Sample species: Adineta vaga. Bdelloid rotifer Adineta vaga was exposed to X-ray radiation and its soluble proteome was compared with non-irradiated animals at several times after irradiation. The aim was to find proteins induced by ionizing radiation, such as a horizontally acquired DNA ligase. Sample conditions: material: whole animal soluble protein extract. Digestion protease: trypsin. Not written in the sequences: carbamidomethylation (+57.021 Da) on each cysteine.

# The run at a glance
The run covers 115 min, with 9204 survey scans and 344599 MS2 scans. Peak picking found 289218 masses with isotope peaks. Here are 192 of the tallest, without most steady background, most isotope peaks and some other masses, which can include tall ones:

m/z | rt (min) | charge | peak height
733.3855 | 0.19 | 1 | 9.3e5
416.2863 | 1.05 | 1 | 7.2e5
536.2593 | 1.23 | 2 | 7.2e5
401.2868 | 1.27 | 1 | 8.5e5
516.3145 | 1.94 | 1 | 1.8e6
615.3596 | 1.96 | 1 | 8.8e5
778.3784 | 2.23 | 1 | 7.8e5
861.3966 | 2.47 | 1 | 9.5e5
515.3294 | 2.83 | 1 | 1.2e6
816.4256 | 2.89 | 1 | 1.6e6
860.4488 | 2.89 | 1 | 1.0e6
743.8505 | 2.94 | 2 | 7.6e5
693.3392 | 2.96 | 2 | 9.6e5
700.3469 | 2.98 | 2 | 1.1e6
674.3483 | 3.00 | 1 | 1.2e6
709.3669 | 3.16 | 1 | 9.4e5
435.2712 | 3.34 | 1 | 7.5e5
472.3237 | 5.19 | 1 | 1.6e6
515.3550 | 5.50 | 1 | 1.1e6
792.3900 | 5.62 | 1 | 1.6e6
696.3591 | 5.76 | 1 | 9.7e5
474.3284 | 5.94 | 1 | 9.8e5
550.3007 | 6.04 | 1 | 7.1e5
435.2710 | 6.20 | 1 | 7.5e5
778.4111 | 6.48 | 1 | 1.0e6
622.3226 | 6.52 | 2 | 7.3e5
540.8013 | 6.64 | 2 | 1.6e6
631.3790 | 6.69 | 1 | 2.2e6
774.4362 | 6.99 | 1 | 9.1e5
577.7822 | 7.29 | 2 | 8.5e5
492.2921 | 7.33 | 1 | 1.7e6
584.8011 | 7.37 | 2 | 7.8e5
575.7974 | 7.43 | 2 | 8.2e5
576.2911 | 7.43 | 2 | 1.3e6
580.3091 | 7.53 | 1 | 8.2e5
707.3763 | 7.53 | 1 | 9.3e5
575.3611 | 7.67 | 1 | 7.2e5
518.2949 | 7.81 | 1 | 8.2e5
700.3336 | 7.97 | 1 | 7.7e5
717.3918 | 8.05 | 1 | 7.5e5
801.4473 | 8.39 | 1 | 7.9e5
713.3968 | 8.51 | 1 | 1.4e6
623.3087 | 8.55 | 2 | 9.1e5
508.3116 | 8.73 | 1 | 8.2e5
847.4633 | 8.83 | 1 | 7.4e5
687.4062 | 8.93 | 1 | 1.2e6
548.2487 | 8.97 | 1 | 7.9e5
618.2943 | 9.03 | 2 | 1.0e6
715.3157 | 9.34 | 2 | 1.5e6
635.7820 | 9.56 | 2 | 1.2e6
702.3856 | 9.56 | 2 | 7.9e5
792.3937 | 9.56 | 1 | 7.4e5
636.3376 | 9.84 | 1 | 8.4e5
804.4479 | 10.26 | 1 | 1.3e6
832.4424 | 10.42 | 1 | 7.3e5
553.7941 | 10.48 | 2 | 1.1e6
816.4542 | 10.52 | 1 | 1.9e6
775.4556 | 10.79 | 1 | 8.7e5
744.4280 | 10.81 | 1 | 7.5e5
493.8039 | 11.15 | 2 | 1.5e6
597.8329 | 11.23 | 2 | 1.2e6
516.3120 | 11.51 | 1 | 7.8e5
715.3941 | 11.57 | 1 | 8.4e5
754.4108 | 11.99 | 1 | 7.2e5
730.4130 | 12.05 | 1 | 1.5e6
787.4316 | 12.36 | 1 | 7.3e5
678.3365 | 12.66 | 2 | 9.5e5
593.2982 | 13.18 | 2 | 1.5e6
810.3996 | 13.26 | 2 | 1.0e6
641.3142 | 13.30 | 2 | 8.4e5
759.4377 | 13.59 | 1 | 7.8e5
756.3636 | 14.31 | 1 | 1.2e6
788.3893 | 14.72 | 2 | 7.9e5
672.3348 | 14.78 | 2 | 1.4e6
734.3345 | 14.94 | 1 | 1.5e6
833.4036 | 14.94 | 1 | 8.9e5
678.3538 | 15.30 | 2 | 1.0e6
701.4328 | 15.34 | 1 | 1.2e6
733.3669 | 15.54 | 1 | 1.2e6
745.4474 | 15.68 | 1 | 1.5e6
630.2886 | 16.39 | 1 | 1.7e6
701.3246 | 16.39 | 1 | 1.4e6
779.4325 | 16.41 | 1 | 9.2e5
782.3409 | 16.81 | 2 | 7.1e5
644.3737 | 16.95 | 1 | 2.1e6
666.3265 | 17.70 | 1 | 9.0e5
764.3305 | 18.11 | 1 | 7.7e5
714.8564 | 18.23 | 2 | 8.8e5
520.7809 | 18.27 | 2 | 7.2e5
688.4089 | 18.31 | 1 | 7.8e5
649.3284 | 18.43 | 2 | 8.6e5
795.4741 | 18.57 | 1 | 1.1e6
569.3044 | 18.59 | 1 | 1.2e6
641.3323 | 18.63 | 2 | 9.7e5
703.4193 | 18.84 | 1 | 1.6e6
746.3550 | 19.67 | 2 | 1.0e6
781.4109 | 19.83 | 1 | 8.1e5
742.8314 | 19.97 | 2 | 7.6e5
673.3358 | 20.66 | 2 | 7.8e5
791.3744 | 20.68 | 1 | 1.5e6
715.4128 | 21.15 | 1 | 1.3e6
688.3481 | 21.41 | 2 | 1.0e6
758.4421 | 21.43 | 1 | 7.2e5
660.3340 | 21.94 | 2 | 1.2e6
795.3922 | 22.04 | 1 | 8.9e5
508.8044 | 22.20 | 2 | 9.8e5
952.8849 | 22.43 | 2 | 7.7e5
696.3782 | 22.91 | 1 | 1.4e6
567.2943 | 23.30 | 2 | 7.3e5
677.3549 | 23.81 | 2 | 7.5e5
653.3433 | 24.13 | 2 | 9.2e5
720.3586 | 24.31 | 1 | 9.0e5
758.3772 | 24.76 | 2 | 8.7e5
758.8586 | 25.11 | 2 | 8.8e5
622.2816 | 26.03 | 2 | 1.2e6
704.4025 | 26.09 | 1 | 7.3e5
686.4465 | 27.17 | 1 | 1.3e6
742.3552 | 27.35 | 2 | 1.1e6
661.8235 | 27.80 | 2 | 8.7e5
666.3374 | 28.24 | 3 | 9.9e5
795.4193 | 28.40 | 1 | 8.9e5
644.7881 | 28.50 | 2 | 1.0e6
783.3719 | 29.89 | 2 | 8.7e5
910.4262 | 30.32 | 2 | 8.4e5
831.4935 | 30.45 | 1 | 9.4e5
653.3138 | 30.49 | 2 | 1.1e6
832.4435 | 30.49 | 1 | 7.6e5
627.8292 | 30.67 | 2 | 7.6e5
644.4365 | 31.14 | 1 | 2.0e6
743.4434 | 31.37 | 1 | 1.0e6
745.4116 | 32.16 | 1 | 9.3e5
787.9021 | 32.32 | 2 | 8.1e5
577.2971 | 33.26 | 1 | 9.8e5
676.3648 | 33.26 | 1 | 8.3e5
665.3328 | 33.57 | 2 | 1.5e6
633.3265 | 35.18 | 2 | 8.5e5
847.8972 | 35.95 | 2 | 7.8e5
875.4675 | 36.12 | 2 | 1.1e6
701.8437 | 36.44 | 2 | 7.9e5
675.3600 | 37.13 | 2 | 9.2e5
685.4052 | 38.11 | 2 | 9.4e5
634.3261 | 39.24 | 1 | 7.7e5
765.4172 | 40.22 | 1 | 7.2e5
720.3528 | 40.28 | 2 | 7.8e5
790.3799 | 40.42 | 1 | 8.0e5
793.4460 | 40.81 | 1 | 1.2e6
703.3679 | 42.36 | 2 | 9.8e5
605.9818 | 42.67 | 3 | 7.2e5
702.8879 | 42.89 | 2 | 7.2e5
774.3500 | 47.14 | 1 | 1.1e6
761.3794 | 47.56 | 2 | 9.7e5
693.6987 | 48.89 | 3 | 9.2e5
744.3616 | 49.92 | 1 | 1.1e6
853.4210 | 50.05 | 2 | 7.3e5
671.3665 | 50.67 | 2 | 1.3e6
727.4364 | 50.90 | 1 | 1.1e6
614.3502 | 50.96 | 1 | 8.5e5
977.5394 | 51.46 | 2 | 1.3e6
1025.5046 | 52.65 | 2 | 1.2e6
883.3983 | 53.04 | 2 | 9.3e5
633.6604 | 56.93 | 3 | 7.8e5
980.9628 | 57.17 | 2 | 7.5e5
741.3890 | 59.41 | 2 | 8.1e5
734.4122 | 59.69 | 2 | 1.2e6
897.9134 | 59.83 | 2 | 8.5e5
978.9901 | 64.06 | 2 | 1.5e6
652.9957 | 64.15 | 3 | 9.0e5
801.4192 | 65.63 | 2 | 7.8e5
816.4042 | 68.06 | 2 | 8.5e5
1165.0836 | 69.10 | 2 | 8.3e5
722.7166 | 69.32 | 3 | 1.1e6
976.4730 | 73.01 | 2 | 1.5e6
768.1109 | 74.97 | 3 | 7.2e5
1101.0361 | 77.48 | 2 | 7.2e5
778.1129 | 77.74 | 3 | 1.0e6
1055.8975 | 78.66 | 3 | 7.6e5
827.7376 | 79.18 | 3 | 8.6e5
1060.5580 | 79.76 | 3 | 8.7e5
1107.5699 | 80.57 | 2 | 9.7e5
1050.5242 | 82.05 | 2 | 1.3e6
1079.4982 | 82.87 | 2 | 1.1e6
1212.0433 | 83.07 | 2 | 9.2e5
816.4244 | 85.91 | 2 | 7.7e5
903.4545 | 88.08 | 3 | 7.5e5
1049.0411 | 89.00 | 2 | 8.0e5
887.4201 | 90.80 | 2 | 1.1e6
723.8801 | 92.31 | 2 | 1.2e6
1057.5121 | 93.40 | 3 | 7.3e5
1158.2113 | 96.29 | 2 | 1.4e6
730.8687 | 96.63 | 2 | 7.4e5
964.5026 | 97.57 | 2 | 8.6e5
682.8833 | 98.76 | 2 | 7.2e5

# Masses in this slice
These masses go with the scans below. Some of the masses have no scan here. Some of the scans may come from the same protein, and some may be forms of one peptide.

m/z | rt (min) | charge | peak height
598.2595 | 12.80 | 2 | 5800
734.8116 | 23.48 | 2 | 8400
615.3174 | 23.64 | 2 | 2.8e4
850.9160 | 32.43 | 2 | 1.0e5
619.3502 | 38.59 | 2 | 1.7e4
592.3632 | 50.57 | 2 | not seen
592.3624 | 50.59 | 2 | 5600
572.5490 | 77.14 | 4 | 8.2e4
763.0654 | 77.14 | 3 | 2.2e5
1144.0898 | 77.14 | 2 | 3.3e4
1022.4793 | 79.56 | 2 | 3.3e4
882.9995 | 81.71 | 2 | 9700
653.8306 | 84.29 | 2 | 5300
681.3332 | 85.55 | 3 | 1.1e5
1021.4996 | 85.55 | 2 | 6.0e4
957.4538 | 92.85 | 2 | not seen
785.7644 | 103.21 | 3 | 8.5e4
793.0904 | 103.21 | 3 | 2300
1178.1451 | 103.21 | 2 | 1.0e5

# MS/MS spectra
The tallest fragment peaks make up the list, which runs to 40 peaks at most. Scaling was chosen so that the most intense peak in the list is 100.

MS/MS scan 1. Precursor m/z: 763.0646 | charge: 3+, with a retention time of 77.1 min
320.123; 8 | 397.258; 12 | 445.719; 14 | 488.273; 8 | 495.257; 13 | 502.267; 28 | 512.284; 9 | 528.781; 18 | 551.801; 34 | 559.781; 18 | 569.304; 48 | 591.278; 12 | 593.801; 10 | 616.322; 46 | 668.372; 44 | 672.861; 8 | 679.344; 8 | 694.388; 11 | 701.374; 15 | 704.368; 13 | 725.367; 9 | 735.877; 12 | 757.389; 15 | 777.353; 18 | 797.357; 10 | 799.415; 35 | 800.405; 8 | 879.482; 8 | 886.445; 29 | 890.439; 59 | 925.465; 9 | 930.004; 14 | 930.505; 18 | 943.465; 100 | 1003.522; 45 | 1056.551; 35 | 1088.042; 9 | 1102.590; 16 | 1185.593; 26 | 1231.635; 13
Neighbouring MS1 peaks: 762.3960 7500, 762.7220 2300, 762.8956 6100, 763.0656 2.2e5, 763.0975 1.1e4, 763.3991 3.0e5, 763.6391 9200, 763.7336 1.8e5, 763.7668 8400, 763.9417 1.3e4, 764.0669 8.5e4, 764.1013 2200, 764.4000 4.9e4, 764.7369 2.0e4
Leading candidate: IPGHEGIGEIVELGSMVGN(deam)HLK
Reliability: 95%
Peaks accounted for: 397.26 is y3, 445.72 is b9++, 495.26 is y4-NH3, 502.27 is b10++, 512.28 is y4, 528.78 is y10++, 551.80 is b11++, 569.30 is y5, 616.32 is b12++, 668.37 is y6, 672.86 is b13++, 701.37 is b14++, 704.37 is b7, 725.37 is y21+++, 735.88 is b15-H2O++, 757.39 is parent-NH3+++, 799.42 is y7, 886.45 is y8, 890.44 is b9, 925.47 is y9-H2O, 943.47 is y9, 1003.52 is b10, 1056.55 is y10, 1102.59 is b11, 1185.59 is y11, 1231.64 is b12

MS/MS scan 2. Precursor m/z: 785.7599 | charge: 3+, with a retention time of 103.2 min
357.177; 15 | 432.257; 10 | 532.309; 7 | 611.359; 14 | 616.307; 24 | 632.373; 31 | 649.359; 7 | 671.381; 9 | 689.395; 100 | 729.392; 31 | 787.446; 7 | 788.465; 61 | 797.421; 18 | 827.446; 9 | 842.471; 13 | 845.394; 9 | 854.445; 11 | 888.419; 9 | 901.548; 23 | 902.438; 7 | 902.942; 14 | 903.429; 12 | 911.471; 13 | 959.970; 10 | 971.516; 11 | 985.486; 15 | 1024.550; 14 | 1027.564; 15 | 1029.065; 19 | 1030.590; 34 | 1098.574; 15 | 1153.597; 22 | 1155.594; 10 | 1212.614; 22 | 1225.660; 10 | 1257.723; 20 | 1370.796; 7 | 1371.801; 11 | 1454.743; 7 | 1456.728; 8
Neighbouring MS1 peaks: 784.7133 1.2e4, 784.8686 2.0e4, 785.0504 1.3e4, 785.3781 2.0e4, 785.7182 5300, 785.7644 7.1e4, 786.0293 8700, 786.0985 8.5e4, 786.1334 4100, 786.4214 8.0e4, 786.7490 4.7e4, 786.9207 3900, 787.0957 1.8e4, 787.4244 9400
Leading candidate: MAVPIVDCVLGGIELVGSIVGTR
Reliability: 99%
Peaks accounted for: 357.18 is int(GGIE), 432.26 is y4, 611.36 is b6, 632.37 is y6, 671.38 is y7-H2O, 689.40 is y7, 788.47 is y8, 901.55 is y9, 985.49 is b9, 1027.56 is y20++, 1030.59 is y10, 1098.57 is b10, 1155.59 is b11, 1212.61 is b12, 1257.72 is y13, 1370.80 is y14, 1371.80 is y14 13C, 1454.74 is b14

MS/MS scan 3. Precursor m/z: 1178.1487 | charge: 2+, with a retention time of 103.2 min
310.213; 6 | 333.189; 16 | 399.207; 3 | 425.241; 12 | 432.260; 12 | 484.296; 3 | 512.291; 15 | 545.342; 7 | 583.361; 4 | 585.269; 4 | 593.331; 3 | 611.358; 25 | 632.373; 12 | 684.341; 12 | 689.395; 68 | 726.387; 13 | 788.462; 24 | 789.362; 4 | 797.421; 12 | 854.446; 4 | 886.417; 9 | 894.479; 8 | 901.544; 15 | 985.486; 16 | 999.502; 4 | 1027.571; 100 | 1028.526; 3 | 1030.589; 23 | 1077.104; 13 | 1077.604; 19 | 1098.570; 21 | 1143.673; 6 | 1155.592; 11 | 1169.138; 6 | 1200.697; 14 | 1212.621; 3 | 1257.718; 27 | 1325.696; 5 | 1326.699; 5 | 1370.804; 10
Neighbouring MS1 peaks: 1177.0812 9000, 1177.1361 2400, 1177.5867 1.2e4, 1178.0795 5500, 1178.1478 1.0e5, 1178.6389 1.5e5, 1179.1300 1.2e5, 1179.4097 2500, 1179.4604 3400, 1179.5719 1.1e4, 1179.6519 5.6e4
The same neutral mass as scan 2, in a different charge state and at about the same time. Recurring here: that scan's y6, y7, y8, y9, y10, y13, y14 and y20++.
Leading candidate: MAVPIVDCVLGGIELVGSIVGTR
Reliability: 99%
Peaks accounted for: 310.21 is int(VPI), 333.19 is y3, 399.21 is b4, 425.24 is int(PIVD), 432.26 is y4, 484.30 is a5, 512.29 is b5, 545.34 is y5, 583.36 is a6, 585.27 is int(PIVDC), 611.36 is b6, 632.37 is y6, 684.34 is int(PIVDCV), 689.40 is y7, 726.39 is b7, 788.46 is y8, 886.42 is b8, 901.54 is y9, 985.49 is b9, 1027.57 is y20++, 1030.59 is y10, 1077.10 is y21++, 1077.60 is y21++ 13C, 1098.57 is b10, 1143.67 is y11, 1155.59 is b11, 1169.14 is parent-H2O++, 1200.70 is y12, 1212.62 is b12, 1257.72 is y13, 1325.70 is b13, 1326.70 is b13 13C, 1370.80 is y14

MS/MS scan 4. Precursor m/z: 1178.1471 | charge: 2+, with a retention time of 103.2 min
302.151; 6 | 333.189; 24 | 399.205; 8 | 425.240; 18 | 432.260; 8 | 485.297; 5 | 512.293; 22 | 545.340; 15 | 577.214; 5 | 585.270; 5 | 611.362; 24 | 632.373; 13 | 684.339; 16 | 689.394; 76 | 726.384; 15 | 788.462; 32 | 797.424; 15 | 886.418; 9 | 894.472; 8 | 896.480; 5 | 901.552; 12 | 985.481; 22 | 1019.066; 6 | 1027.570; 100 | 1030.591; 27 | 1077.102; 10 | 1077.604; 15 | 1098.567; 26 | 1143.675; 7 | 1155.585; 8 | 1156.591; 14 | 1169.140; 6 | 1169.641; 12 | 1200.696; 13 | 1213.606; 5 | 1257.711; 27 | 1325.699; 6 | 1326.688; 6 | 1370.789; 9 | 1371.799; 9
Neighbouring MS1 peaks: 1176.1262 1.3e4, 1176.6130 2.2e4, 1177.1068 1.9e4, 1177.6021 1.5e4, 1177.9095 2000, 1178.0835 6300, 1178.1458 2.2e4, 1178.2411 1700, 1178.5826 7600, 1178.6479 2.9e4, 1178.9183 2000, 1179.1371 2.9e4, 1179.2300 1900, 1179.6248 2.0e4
Same precursor as scan 3 and at about the same time. Recurring here: that scan's y9, y10, y11, y12, y13, y14, y20++ and y21++.
Leading candidate: MAVPIVDCVLGGIELVGSIVGTR
Reliability: 99%
Peaks accounted for: 302.15 is b3, 333.19 is y3, 399.21 is b4, 425.24 is int(PIVD), 432.26 is y4, 512.29 is b5, 545.34 is y5, 585.27 is int(PIVDC), 611.36 is b6, 632.37 is y6, 684.34 is int(PIVDCV), 689.39 is y7, 726.38 is b7, 788.46 is y8, 886.42 is b8, 901.55 is y9, 985.48 is b9, 1019.07 is y20-NH3++, 1027.57 is y20++, 1030.59 is y10, 1077.10 is y21++, 1077.60 is y21++ 13C, 1098.57 is b10, 1143.68 is y11, 1155.59 is b11, 1169.14 is parent-H2O++, 1169.64 is parent-NH3++, 1200.70 is y12, 1257.71 is y13, 1325.70 is b13, 1370.79 is y14, 1371.80 is y14 13C

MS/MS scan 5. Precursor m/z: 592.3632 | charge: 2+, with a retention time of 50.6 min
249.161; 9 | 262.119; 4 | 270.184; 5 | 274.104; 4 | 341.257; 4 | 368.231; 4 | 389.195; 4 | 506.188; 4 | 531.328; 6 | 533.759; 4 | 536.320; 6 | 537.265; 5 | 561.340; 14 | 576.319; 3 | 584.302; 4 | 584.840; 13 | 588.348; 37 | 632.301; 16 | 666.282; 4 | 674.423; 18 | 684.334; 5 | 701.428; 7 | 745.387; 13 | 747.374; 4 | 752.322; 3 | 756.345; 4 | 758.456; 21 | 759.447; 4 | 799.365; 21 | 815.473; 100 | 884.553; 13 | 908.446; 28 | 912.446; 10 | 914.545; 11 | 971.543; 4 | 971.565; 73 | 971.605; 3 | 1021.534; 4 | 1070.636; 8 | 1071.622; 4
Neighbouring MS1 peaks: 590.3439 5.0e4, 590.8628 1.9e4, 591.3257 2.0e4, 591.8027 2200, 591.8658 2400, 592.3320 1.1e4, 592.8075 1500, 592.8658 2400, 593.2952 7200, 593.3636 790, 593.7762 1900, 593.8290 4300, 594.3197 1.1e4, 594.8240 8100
Leading candidate: IVGVGGLGSVAVR
Reliability: 99%
Peaks accounted for: 270.18 is b3, 531.33 is y5, 588.35 is y6, 701.43 is y7, 758.46 is y8, 815.47 is y9, 914.55 is y10, 971.57 is y11, 1070.64 is y12

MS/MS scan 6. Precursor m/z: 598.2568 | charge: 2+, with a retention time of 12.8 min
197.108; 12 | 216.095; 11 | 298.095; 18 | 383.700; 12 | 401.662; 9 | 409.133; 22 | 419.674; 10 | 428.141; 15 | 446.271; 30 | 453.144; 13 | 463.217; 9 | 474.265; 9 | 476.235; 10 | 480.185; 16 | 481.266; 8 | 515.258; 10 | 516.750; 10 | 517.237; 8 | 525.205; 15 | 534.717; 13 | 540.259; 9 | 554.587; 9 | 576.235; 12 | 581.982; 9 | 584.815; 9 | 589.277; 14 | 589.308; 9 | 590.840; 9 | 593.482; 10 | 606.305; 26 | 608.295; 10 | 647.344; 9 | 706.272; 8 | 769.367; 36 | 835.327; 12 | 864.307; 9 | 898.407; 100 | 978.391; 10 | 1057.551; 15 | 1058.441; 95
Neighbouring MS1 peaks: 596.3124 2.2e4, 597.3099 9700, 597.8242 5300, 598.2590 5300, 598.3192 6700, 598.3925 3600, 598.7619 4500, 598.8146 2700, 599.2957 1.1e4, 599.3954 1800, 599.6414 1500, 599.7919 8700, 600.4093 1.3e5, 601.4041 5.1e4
Leading candidate: HCEYCLTGR
Reliability: 99%
Peaks accounted for: 298.10 is b2, 409.13 is b3-H2O, 446.27 is y4, 453.14 is int(CEY), 589.28 is y5-NH3, 606.31 is y5, 769.37 is y6, 898.41 is y7, 1058.44 is y8

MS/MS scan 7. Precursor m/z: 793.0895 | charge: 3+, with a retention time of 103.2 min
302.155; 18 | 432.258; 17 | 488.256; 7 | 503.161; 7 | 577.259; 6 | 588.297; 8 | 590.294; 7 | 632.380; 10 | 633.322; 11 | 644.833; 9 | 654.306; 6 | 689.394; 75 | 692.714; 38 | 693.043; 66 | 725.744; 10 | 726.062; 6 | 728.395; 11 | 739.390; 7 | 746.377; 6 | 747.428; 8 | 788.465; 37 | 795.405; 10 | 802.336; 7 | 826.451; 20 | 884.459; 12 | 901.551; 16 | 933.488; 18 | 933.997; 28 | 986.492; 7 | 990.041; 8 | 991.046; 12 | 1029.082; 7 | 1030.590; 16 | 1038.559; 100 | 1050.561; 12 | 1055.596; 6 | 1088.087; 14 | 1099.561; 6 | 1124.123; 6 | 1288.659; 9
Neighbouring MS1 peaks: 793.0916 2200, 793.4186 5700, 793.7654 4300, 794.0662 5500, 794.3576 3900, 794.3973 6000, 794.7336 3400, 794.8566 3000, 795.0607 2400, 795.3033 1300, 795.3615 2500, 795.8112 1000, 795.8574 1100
Leading candidate: MAVPIVDCVLGGIELVGSIVGTR with a sodium ion in place of a proton (+21.982 Da) (unlocalised)
Reliability: 40%
Alternatives: something else, 60%
Peaks accounted for: 302.16 is b3, 432.26 is y4, 632.38 is y6, 689.39 is y7, 692.71 is y20+++, 693.04 is y20+++ 13C, 788.47 is y8, 826.45 is y16++, 901.55 is y9, 933.49 is y18++, 934.00 is y18++ 13C, 990.04 is y19++, 1038.56 is y20++, 1088.09 is y21++

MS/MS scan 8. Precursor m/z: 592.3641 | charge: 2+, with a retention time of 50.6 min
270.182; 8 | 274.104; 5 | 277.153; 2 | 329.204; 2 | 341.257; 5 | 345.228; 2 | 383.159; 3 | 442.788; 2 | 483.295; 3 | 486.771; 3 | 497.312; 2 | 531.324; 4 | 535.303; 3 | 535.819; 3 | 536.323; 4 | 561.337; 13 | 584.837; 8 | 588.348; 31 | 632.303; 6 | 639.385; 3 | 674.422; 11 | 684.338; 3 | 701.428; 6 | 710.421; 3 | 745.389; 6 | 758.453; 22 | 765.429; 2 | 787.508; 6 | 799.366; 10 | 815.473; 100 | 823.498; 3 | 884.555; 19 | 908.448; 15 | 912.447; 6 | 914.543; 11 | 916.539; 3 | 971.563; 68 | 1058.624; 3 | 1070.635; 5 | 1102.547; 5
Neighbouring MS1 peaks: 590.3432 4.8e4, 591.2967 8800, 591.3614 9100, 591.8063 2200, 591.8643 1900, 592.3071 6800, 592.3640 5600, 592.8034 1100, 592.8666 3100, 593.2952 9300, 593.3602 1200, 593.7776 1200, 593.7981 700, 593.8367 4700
The same precursor as scan 5 and at about the same time. The peaks in common include that scan's y5, y6, y7, y8, y9, y10, y11 and y12.
Leading candidate: IVGVGGLGSVAVR
Reliability: 99%
Peaks accounted for: 270.18 is b3, 345.23 is y3, 483.30 is b6, 531.32 is y5, 535.82 is y12++, 588.35 is y6, 701.43 is y7, 758.45 is y8, 815.47 is y9, 914.54 is y10, 971.56 is y11, 1070.64 is y12

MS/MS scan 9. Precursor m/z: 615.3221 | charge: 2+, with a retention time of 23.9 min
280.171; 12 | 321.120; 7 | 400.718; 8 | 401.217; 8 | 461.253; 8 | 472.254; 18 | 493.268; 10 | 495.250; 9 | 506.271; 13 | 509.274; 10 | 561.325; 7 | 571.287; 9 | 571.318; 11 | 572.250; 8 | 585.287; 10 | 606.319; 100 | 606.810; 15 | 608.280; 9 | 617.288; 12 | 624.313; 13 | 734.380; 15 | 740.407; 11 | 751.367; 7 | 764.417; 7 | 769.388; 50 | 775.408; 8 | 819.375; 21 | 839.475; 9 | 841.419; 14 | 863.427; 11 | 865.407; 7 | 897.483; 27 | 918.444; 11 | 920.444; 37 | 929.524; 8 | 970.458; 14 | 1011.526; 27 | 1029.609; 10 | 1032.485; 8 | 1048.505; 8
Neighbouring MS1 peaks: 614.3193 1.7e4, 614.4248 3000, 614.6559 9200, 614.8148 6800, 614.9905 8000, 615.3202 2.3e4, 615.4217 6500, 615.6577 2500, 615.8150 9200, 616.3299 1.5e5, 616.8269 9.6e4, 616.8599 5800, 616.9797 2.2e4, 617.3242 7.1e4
Leading candidate: AFNKYPSFQK
Reliability: 99%
Peaks accounted for: 461.25 is b4, 506.27 is y8++, 509.27 is y4, 571.29 is y9-NH3++, 606.32 is y5, 606.81 is parent-NH3++, 624.31 is b5, 751.37 is y6-H2O, 769.39 is y6, 897.48 is y7, 1011.53 is y8

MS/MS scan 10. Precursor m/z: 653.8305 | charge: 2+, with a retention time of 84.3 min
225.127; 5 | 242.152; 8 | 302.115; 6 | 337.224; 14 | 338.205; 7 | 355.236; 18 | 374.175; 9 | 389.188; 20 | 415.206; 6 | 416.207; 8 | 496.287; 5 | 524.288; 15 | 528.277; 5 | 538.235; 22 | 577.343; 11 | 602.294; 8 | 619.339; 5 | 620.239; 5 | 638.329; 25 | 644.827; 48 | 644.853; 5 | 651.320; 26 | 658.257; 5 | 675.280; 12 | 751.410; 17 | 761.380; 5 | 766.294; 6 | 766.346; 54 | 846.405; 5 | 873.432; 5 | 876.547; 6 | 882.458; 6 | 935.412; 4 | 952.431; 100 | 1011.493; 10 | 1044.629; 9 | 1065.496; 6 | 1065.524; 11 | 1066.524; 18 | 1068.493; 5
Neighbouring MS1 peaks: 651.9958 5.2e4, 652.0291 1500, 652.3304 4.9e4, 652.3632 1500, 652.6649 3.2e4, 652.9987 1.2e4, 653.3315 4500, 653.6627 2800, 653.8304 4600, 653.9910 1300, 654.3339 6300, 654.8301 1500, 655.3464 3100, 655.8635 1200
Leading candidate: QLIWDLMEMK
Reliability: 99%
Peaks accounted for: 225.13 is b2-NH3, 242.15 is b2, 302.12 is int(WD), 337.22 is b3-H2O, 338.21 is b3-NH3, 355.24 is b3, 374.18 is int(LME), 389.19 is y3-H2O, 524.29 is b4-NH3, 538.24 is y4, 638.33 is b5-H2O, 644.83 is parent-H2O++, 651.32 is y5, 751.41 is b6-H2O, 766.35 is y6, 882.46 is b7-H2O, 935.41 is y7-NH3, 952.43 is y7, 1011.49 is b8-H2O, 1065.52 is y8

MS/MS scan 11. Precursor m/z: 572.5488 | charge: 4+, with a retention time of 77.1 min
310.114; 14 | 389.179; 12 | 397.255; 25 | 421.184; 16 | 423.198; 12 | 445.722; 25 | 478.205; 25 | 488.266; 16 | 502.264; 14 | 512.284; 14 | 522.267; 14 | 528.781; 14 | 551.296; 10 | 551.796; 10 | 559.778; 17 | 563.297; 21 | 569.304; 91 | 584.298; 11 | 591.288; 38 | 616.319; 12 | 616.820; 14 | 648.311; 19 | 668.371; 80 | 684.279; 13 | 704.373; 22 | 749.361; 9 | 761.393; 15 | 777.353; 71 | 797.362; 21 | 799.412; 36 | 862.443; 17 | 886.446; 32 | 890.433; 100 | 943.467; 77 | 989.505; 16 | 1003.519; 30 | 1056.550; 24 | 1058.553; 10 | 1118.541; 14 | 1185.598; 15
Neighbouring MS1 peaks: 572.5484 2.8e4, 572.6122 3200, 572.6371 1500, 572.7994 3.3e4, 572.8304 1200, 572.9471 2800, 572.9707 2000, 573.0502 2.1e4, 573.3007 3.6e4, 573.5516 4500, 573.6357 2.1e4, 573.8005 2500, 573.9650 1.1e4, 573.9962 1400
Same neutral mass as scan 1, in a different charge state and at about the same time. Shared peaks include scan 1's y5, y6, y7, y8, y9, y10, y10++ and y11.
Leading candidate: IPGHEGIGEIVELGSMVGN(deam)HLK
Reliability: 98%
Peaks accounted for: 310.11 is int(GN(deam)H), 397.26 is y3, 421.18 is int(PGHE), 423.20 is int(GN(deam)HL), 445.72 is b9++, 478.21 is int(PGHEG), 502.26 is b10++, 512.28 is y4, 528.78 is y10++, 551.80 is b11++, 563.30 is a6, 569.30 is y5, 584.30 is y11-H2O++, 591.29 is b6, 616.32 is b12++, 616.82 is b12++ 13C, 668.37 is y6, 704.37 is b7, 761.39 is b8, 799.41 is y7, 862.44 is a9, 886.45 is y8, 890.43 is b9, 943.47 is y9, 1003.52 is b10, 1056.55 is y10, 1185.60 is y11

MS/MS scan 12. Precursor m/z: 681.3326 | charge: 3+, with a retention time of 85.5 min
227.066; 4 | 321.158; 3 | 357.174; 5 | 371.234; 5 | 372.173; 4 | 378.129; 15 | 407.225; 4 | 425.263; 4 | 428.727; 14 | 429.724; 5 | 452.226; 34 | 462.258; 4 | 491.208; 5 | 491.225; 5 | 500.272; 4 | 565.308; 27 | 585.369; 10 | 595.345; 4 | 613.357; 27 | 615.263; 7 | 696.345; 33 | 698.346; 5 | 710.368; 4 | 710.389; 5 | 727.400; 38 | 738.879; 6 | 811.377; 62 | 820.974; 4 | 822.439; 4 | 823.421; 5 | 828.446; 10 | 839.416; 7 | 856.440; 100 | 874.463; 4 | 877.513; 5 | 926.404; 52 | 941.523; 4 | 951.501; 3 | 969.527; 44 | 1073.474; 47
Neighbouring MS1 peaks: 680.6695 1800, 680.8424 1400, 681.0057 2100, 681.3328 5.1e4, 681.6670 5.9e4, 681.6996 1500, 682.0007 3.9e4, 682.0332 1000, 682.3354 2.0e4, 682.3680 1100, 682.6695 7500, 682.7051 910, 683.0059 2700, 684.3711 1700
Leading candidate: none found

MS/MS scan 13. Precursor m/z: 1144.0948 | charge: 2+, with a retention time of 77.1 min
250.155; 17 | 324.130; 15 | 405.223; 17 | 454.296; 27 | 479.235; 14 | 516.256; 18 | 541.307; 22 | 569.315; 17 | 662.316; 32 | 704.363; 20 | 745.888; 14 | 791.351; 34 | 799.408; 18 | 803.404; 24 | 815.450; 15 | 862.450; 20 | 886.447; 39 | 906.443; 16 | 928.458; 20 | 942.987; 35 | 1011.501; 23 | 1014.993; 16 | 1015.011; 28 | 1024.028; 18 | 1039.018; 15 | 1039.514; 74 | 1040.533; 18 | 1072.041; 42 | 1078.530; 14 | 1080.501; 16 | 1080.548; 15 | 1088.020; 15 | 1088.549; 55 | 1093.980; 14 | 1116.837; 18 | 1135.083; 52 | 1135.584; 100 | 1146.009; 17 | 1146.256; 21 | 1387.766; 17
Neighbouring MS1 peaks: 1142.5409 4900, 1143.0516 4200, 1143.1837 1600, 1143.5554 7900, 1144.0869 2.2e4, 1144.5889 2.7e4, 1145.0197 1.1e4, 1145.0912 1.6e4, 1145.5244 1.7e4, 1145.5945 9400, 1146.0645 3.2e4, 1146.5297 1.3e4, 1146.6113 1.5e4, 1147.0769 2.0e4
Leading candidate: IPGHEGIGEIVELGSMVGN(deam)HLK
Reliability: 30%
Alternatives: something else, 70%
Peaks accounted for: 250.16 is b3-H2O, 324.13 is int(GHE), 405.22 is b4, 516.26 is b5-H2O, 569.32 is y5, 704.36 is b7, 799.41 is y7, 886.45 is y8, 1039.02 is y20++, 1039.51 is y10-NH3, 1078.53 is y21-H2O++, 1135.08 is parent-H2O++, 1135.58 is parent-NH3++

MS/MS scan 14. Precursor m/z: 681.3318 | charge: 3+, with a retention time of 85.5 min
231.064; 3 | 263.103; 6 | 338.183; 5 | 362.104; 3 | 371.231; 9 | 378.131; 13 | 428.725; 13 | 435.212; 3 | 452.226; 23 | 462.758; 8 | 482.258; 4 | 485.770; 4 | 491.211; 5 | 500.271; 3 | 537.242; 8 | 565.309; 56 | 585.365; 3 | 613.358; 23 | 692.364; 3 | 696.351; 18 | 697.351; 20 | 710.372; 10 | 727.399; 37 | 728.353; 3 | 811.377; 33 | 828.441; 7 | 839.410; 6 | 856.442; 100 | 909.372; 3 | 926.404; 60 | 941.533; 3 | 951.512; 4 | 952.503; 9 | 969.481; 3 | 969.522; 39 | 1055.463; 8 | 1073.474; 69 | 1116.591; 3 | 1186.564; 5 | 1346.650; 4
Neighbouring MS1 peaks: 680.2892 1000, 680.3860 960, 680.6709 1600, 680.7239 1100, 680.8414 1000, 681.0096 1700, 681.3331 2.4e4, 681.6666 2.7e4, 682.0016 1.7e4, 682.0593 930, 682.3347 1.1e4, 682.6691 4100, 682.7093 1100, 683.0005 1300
Leading candidate: unidentified

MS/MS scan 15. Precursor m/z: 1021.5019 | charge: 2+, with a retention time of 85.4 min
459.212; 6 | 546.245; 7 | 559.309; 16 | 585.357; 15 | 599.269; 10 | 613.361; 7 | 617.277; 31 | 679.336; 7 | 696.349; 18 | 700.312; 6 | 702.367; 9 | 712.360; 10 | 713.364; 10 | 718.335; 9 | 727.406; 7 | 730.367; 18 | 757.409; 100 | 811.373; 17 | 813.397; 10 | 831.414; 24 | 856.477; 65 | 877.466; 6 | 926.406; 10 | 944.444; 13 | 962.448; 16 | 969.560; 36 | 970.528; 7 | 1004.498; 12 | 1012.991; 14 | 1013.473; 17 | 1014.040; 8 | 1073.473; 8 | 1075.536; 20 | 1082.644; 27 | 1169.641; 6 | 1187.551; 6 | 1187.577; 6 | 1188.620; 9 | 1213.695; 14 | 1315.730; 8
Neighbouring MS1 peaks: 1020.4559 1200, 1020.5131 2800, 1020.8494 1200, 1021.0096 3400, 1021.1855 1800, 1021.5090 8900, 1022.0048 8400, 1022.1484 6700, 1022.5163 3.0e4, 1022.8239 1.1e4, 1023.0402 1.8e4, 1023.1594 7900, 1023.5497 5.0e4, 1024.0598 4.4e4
Leading candidate: none found

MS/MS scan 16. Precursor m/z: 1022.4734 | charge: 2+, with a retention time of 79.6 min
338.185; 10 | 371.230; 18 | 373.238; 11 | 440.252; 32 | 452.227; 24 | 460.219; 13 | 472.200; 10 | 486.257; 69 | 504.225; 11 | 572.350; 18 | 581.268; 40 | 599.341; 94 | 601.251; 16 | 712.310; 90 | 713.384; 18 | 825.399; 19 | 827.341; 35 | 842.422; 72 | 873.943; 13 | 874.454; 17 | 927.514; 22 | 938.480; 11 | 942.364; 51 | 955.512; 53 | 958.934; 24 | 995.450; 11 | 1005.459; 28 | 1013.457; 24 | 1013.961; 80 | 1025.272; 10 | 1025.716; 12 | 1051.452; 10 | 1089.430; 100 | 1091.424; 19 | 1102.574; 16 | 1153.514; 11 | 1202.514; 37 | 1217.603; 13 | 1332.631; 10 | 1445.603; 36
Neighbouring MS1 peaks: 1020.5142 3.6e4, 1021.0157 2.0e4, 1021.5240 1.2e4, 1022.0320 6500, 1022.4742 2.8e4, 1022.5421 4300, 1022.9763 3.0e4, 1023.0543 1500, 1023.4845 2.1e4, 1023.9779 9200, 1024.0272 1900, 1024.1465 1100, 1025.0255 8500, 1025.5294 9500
Leading candidate: KLEDINEIFDDM(ox)INYR
Reliability: 65%
Alternatives: KIEDINEIFDDM(ox)LNYR, 25%
Peaks accounted for under the best match: 338.19 is y2, 371.23 is b3, 452.23 is y3, 486.26 is b4, 599.34 is b5, 713.38 is b6, 825.40 is b7-NH3, 842.42 is b7, 927.51 is a8, 938.48 is b8-NH3, 955.51 is b8, 1102.57 is b9, 1217.60 is b10, 1332.63 is b11

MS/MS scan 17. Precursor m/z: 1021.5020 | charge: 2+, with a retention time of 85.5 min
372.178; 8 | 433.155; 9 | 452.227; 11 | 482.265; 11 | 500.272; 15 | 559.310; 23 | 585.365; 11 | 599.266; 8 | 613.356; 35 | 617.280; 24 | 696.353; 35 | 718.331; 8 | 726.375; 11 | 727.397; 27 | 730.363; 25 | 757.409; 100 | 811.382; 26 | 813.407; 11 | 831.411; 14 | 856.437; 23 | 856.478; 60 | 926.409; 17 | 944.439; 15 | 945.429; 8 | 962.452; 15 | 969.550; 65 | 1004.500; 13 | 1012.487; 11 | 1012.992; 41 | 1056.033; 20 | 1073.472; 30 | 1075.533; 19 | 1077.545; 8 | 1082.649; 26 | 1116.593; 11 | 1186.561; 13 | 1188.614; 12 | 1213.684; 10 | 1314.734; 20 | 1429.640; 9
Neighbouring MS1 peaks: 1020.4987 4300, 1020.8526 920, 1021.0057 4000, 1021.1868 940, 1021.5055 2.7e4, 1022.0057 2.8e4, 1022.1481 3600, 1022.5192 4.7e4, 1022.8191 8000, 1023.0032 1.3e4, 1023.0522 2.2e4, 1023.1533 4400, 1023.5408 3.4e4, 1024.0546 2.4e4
Leading candidate: unknown

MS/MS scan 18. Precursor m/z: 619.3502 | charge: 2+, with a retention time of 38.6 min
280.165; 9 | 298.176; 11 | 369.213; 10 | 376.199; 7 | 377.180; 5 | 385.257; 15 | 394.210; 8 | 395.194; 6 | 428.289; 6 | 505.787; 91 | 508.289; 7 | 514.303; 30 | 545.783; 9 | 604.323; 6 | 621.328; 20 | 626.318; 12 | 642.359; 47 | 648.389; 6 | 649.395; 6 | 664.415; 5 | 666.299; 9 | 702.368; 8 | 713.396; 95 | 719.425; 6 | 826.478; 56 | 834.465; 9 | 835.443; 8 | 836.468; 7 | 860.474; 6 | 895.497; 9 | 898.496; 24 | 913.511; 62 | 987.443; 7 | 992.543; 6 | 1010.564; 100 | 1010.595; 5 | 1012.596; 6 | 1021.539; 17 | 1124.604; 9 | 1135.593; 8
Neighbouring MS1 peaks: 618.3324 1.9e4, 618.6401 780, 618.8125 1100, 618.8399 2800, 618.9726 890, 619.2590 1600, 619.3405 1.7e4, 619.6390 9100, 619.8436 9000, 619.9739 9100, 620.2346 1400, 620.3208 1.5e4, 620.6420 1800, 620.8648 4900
Leading candidate: INPSLAQEPLR
Reliability: 99%
Peaks accounted for: 280.17 is int(PSL-H2O), 298.18 is int(PSL), 369.21 is int(PSLA), 385.26 is y3, 394.21 is b4-H2O, 395.19 is b4-NH3, 505.79 is y9++, 514.30 is y4, 626.32 is int(PSLAQE), 642.36 is y5, 713.40 is y6, 826.48 is y7, 895.50 is y8-H2O, 913.51 is y8, 1010.56 is y9, 1124.60 is y10

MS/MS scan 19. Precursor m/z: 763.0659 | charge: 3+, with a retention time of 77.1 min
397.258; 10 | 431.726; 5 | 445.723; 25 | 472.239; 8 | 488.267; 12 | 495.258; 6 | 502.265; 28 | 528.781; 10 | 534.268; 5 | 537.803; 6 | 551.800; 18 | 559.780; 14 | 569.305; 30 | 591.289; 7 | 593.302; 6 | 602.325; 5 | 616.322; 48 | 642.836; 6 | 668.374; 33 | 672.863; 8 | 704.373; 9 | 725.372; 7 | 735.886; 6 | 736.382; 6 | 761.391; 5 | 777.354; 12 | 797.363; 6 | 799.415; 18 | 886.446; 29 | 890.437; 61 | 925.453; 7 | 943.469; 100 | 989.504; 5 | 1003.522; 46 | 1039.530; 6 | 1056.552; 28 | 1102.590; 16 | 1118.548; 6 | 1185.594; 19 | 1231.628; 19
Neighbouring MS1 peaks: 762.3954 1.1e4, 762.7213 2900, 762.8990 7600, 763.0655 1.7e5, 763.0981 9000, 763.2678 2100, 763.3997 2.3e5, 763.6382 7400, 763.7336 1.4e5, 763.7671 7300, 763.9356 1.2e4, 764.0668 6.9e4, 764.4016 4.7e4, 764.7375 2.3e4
Same precursor as scan 1 and at about the same time. The peaks in common include that scan's y6, y7, y8, y9, y10, y10++, y11 and y21+++.
Leading candidate: IPGHEGIGEIVELGSMVGN(deam)HLK
Reliability: 95%
Peaks accounted for: 397.26 is y3, 445.72 is b9++, 472.24 is y9++, 495.26 is y4-NH3, 502.27 is b10++, 528.78 is y10++, 534.27 is b5, 551.80 is b11++, 569.31 is y5, 591.29 is b6, 593.30 is y11++, 616.32 is b12++, 642.84 is y12++, 668.37 is y6, 672.86 is b13++, 704.37 is b7, 725.37 is y21+++, 735.89 is b15-H2O++, 736.38 is b15-H2O++ 13C, 761.39 is b8, 799.42 is y7, 886.45 is y8, 890.44 is b9, 925.45 is y9-H2O, 943.47 is y9, 1003.52 is b10, 1039.53 is y10-NH3, 1056.55 is y10, 1102.59 is b11, 1185.59 is y11, 1231.63 is b12

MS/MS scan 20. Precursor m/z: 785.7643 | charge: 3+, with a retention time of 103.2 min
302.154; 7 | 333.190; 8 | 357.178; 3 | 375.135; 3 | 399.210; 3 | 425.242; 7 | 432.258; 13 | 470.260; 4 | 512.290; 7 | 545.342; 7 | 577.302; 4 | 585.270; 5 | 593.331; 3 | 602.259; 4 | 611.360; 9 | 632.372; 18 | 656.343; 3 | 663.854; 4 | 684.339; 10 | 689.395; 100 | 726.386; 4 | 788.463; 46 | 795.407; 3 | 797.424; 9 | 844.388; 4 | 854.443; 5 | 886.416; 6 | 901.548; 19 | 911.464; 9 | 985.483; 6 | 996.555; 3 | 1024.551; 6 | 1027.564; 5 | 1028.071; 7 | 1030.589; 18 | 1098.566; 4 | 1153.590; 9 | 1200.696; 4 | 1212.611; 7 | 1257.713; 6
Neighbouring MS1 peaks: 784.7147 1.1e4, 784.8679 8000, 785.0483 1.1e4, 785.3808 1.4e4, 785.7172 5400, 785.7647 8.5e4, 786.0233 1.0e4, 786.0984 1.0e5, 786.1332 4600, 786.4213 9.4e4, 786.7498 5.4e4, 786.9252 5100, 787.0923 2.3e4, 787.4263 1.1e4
The same neutral mass as scan 4, at another charge and at about the same time. The peaks in common include that scan's y6, y7, y8, y9, y10, y12, y13 and y20++.
Leading candidate: MAVPIVDCVLGGIELVGSIVGTR
Reliability: 99%
Peaks accounted for: 302.15 is b3, 333.19 is y3, 357.18 is int(GGIE), 375.14 is int(VDC), 399.21 is b4, 425.24 is int(PIVD), 432.26 is y4, 512.29 is b5, 545.34 is y5, 585.27 is int(PIVDC), 611.36 is b6, 632.37 is y6, 684.34 is int(PIVDCV), 689.40 is y7, 726.39 is b7, 788.46 is y8, 886.42 is b8, 901.55 is y9, 985.48 is b9, 1027.56 is y20++, 1028.07 is y20++ 13C, 1030.59 is y10, 1098.57 is b10, 1200.70 is y12, 1212.61 is b12, 1257.71 is y13

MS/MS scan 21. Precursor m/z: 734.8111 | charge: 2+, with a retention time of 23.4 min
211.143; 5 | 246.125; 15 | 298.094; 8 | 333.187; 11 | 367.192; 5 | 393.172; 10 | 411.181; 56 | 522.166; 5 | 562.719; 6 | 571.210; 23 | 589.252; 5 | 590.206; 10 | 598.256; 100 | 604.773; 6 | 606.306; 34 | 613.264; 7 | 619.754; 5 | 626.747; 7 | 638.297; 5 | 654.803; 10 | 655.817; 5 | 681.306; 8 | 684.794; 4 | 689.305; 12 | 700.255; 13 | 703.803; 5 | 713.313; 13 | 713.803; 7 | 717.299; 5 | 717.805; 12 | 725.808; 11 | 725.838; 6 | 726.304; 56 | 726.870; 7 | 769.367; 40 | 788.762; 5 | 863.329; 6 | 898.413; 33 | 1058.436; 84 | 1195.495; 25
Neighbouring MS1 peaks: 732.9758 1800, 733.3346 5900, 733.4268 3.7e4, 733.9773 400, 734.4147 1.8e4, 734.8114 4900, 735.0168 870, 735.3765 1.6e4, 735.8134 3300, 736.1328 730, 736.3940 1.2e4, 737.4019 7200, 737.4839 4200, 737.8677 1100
Against scan 6, the neutral mass is about 273.11 Da heavier. The peaks in common include that scan's y5, y6, y7 and y8. Shifted by that mass: that scan's b2 to 571.21 (b4 here).
Leading candidate: CLHCEYCLTGR
Reliability: 99%
Peaks accounted for: 246.13 is a2, 333.19 is y3, 393.17 is b3-H2O, 411.18 is b3, 571.21 is b4, 589.25 is y9-H2O++, 590.21 is int(HCEY), 598.26 is y9++, 606.31 is y5, 654.80 is y10++, 700.26 is b5, 725.81 is parent-H2O++, 726.30 is parent-NH3++, 769.37 is y6, 863.33 is b6, 898.41 is y7, 1058.44 is y8, 1195.50 is y9

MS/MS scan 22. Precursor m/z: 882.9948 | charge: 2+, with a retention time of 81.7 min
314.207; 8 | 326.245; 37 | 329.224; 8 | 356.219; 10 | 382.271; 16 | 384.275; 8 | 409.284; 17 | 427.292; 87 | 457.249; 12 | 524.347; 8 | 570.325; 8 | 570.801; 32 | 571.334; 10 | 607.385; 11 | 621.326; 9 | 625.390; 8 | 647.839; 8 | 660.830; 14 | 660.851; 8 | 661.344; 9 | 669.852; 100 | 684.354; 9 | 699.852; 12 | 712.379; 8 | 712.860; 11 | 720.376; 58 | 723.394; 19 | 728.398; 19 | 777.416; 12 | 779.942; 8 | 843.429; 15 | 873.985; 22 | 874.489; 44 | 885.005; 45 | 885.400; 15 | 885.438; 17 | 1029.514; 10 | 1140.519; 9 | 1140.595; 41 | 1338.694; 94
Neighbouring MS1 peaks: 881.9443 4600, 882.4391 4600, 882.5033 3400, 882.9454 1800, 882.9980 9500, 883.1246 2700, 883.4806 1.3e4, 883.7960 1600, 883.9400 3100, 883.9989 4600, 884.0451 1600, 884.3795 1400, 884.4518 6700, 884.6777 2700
Leading candidate: VLLTPTPSLDSALFYK
Reliability: 99%
Peaks accounted for: 326.25 is b3, 409.28 is b4-H2O, 427.29 is b4, 457.25 is y3, 524.35 is b5, 570.33 is y4, 570.80 is y10++, 607.39 is b6-H2O, 621.33 is y11++, 625.39 is b6, 660.85 is y12-H2O++, 661.34 is y12-NH3++, 669.85 is y12++, 720.38 is y13++, 728.40 is y6, 843.43 is y7, 873.99 is parent-H2O++, 874.49 is parent-NH3++, 1140.60 is y10, 1338.69 is y12

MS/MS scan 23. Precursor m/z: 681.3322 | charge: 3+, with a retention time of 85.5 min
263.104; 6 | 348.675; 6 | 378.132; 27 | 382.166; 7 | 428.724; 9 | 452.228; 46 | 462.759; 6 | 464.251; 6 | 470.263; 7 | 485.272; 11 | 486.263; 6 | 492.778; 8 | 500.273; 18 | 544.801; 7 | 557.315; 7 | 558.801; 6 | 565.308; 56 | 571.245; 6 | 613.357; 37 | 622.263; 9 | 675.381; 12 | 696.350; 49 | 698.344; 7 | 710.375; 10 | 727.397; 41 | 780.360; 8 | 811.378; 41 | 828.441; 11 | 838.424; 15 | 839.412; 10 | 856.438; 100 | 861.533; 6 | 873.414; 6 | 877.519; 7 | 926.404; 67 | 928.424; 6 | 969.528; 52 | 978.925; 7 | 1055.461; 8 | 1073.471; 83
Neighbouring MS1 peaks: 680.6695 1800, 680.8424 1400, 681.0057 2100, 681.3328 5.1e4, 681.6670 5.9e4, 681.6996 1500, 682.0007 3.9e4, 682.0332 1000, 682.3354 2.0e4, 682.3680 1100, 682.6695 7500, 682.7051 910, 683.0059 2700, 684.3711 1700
Leading candidate: KIED(me)INEIFDDMLNYR
Reliability: 45%
Alternatives: KIE(me)DINEIFDDMLNYR, 25%; K(me)IEDINEIFDDMLNYR, 10%; K(me)LEDINEIFDDMINYR, 10%
Peaks accounted for under the best match: 263.10 is int(FD), 348.68 is y5++, 378.13 is int(FDD), 428.72 is b7++, 452.23 is y3, 470.26 is int(INEI), 485.27 is b8++, 500.27 is b4, 558.80 is b9++, 565.31 is y4, 613.36 is b5, 696.35 is y5, 710.38 is b6-NH3, 727.40 is b6, 811.38 is y6, 828.44 is a7, 838.42 is b7-H2O, 839.41 is b7-NH3, 856.44 is b7, 926.40 is y7, 969.53 is b8, 1055.46 is y8-H2O, 1073.47 is y8

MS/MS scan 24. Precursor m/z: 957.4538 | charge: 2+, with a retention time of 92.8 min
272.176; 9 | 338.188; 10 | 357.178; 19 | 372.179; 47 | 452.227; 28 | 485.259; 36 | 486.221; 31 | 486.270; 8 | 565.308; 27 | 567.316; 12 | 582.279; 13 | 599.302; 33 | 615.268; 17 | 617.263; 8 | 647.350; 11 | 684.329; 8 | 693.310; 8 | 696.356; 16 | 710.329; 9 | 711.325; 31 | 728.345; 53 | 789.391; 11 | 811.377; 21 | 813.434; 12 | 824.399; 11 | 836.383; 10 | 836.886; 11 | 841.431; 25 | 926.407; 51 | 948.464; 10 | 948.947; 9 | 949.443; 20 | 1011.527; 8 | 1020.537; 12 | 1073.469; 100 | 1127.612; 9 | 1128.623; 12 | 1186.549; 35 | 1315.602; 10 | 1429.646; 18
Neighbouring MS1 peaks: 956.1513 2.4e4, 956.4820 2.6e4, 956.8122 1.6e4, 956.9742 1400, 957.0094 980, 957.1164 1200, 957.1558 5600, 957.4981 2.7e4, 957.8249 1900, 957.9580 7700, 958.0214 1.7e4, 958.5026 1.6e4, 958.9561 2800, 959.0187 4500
Leading candidate: unknown

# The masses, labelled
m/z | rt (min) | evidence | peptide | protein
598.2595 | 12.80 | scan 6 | HCEYCLTGR | alcohol dehydrogenase (A0A813V0K2)
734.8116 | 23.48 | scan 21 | CLHCEYCLTGR | alcohol dehydrogenase (A0A813V0K2)
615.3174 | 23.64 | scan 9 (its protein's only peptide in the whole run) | AFNKYPSFQK | RNA-binding protein 42 (A0A814GP96) (rests on one peptide)
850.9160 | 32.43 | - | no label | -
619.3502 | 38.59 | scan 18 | INPSLAQEPLR | 5-formyltetrahydrofolate cyclo-ligase (A0A815AHR2)
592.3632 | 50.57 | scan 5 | IVGVGGLGSVAVR | alcohol dehydrogenase (A0A813V0K2)
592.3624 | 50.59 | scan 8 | IVGVGGLGSVAVR | alcohol dehydrogenase (A0A813V0K2)
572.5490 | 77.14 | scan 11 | IPGHEGIGEIVELGSMVGN(deam)HLK | alcohol dehydrogenase (A0A813V0K2)
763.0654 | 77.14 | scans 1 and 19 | IPGHEGIGEIVELGSMVGN(deam)HLK | alcohol dehydrogenase (A0A813V0K2)
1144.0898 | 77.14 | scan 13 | IPGHEGIGEIVELGSMVGN(deam)HLK (only a guess) | alcohol dehydrogenase (A0A813V0K2), if the peptide is right
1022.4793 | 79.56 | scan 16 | KLEDINEIFDDM(ox)INYR (I or L uncertain) | alcohol dehydrogenase (A0A813V0K2)
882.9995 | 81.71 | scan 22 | VLLTPTPSLDSALFYK | 5-formyltetrahydrofolate cyclo-ligase (A0A815AHR2)
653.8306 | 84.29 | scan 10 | QLIWDLMEMK | a variant or close relative of 5-formyltetrahydrofolate cyclo-ligase (A0A815AHR2)
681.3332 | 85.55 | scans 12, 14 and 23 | KIED(me)INEIFDDMLNYR (site uncertain) | alcohol dehydrogenase (A0A813V0K2)
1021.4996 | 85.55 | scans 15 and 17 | no label | -
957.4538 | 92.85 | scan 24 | no label | -
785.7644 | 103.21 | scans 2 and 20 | MAVPIVDCVLGGIELVGSIVGTR | alcohol dehydrogenase (A0A813V0K2)
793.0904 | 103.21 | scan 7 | MAVPIVDCVLGGIELVGSIVGTR plus a sodium ion in place of a proton (+21.982 Da), site not determined (only a guess) | alcohol dehydrogenase (A0A813V0K2), if the peptide is right
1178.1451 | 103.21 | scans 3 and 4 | MAVPIVDCVLGGIELVGSIVGTR | alcohol dehydrogenase (A0A813V0K2)

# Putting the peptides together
- Scans 1, 2, 3, 4, 5, 6, 8, 11, 16, 19, 20, 21 and 23: 7 peptides of alcohol dehydrogenase (XAT740_LOCUS4740, A0A813V0K2, Adineta ricciae). These scans cover residues 58-79, 93-103, 171-183, 270-292 and 315-330 of its 342 residues. Scans 7 and 13 may belong here too.
- Scans 10, 18 and 22: 3 peptides of 5-formyltetrahydrofolate cyclo-ligase (XAT740_LOCUS26710, A0A815AHR2, Adineta ricciae) or of its close relatives.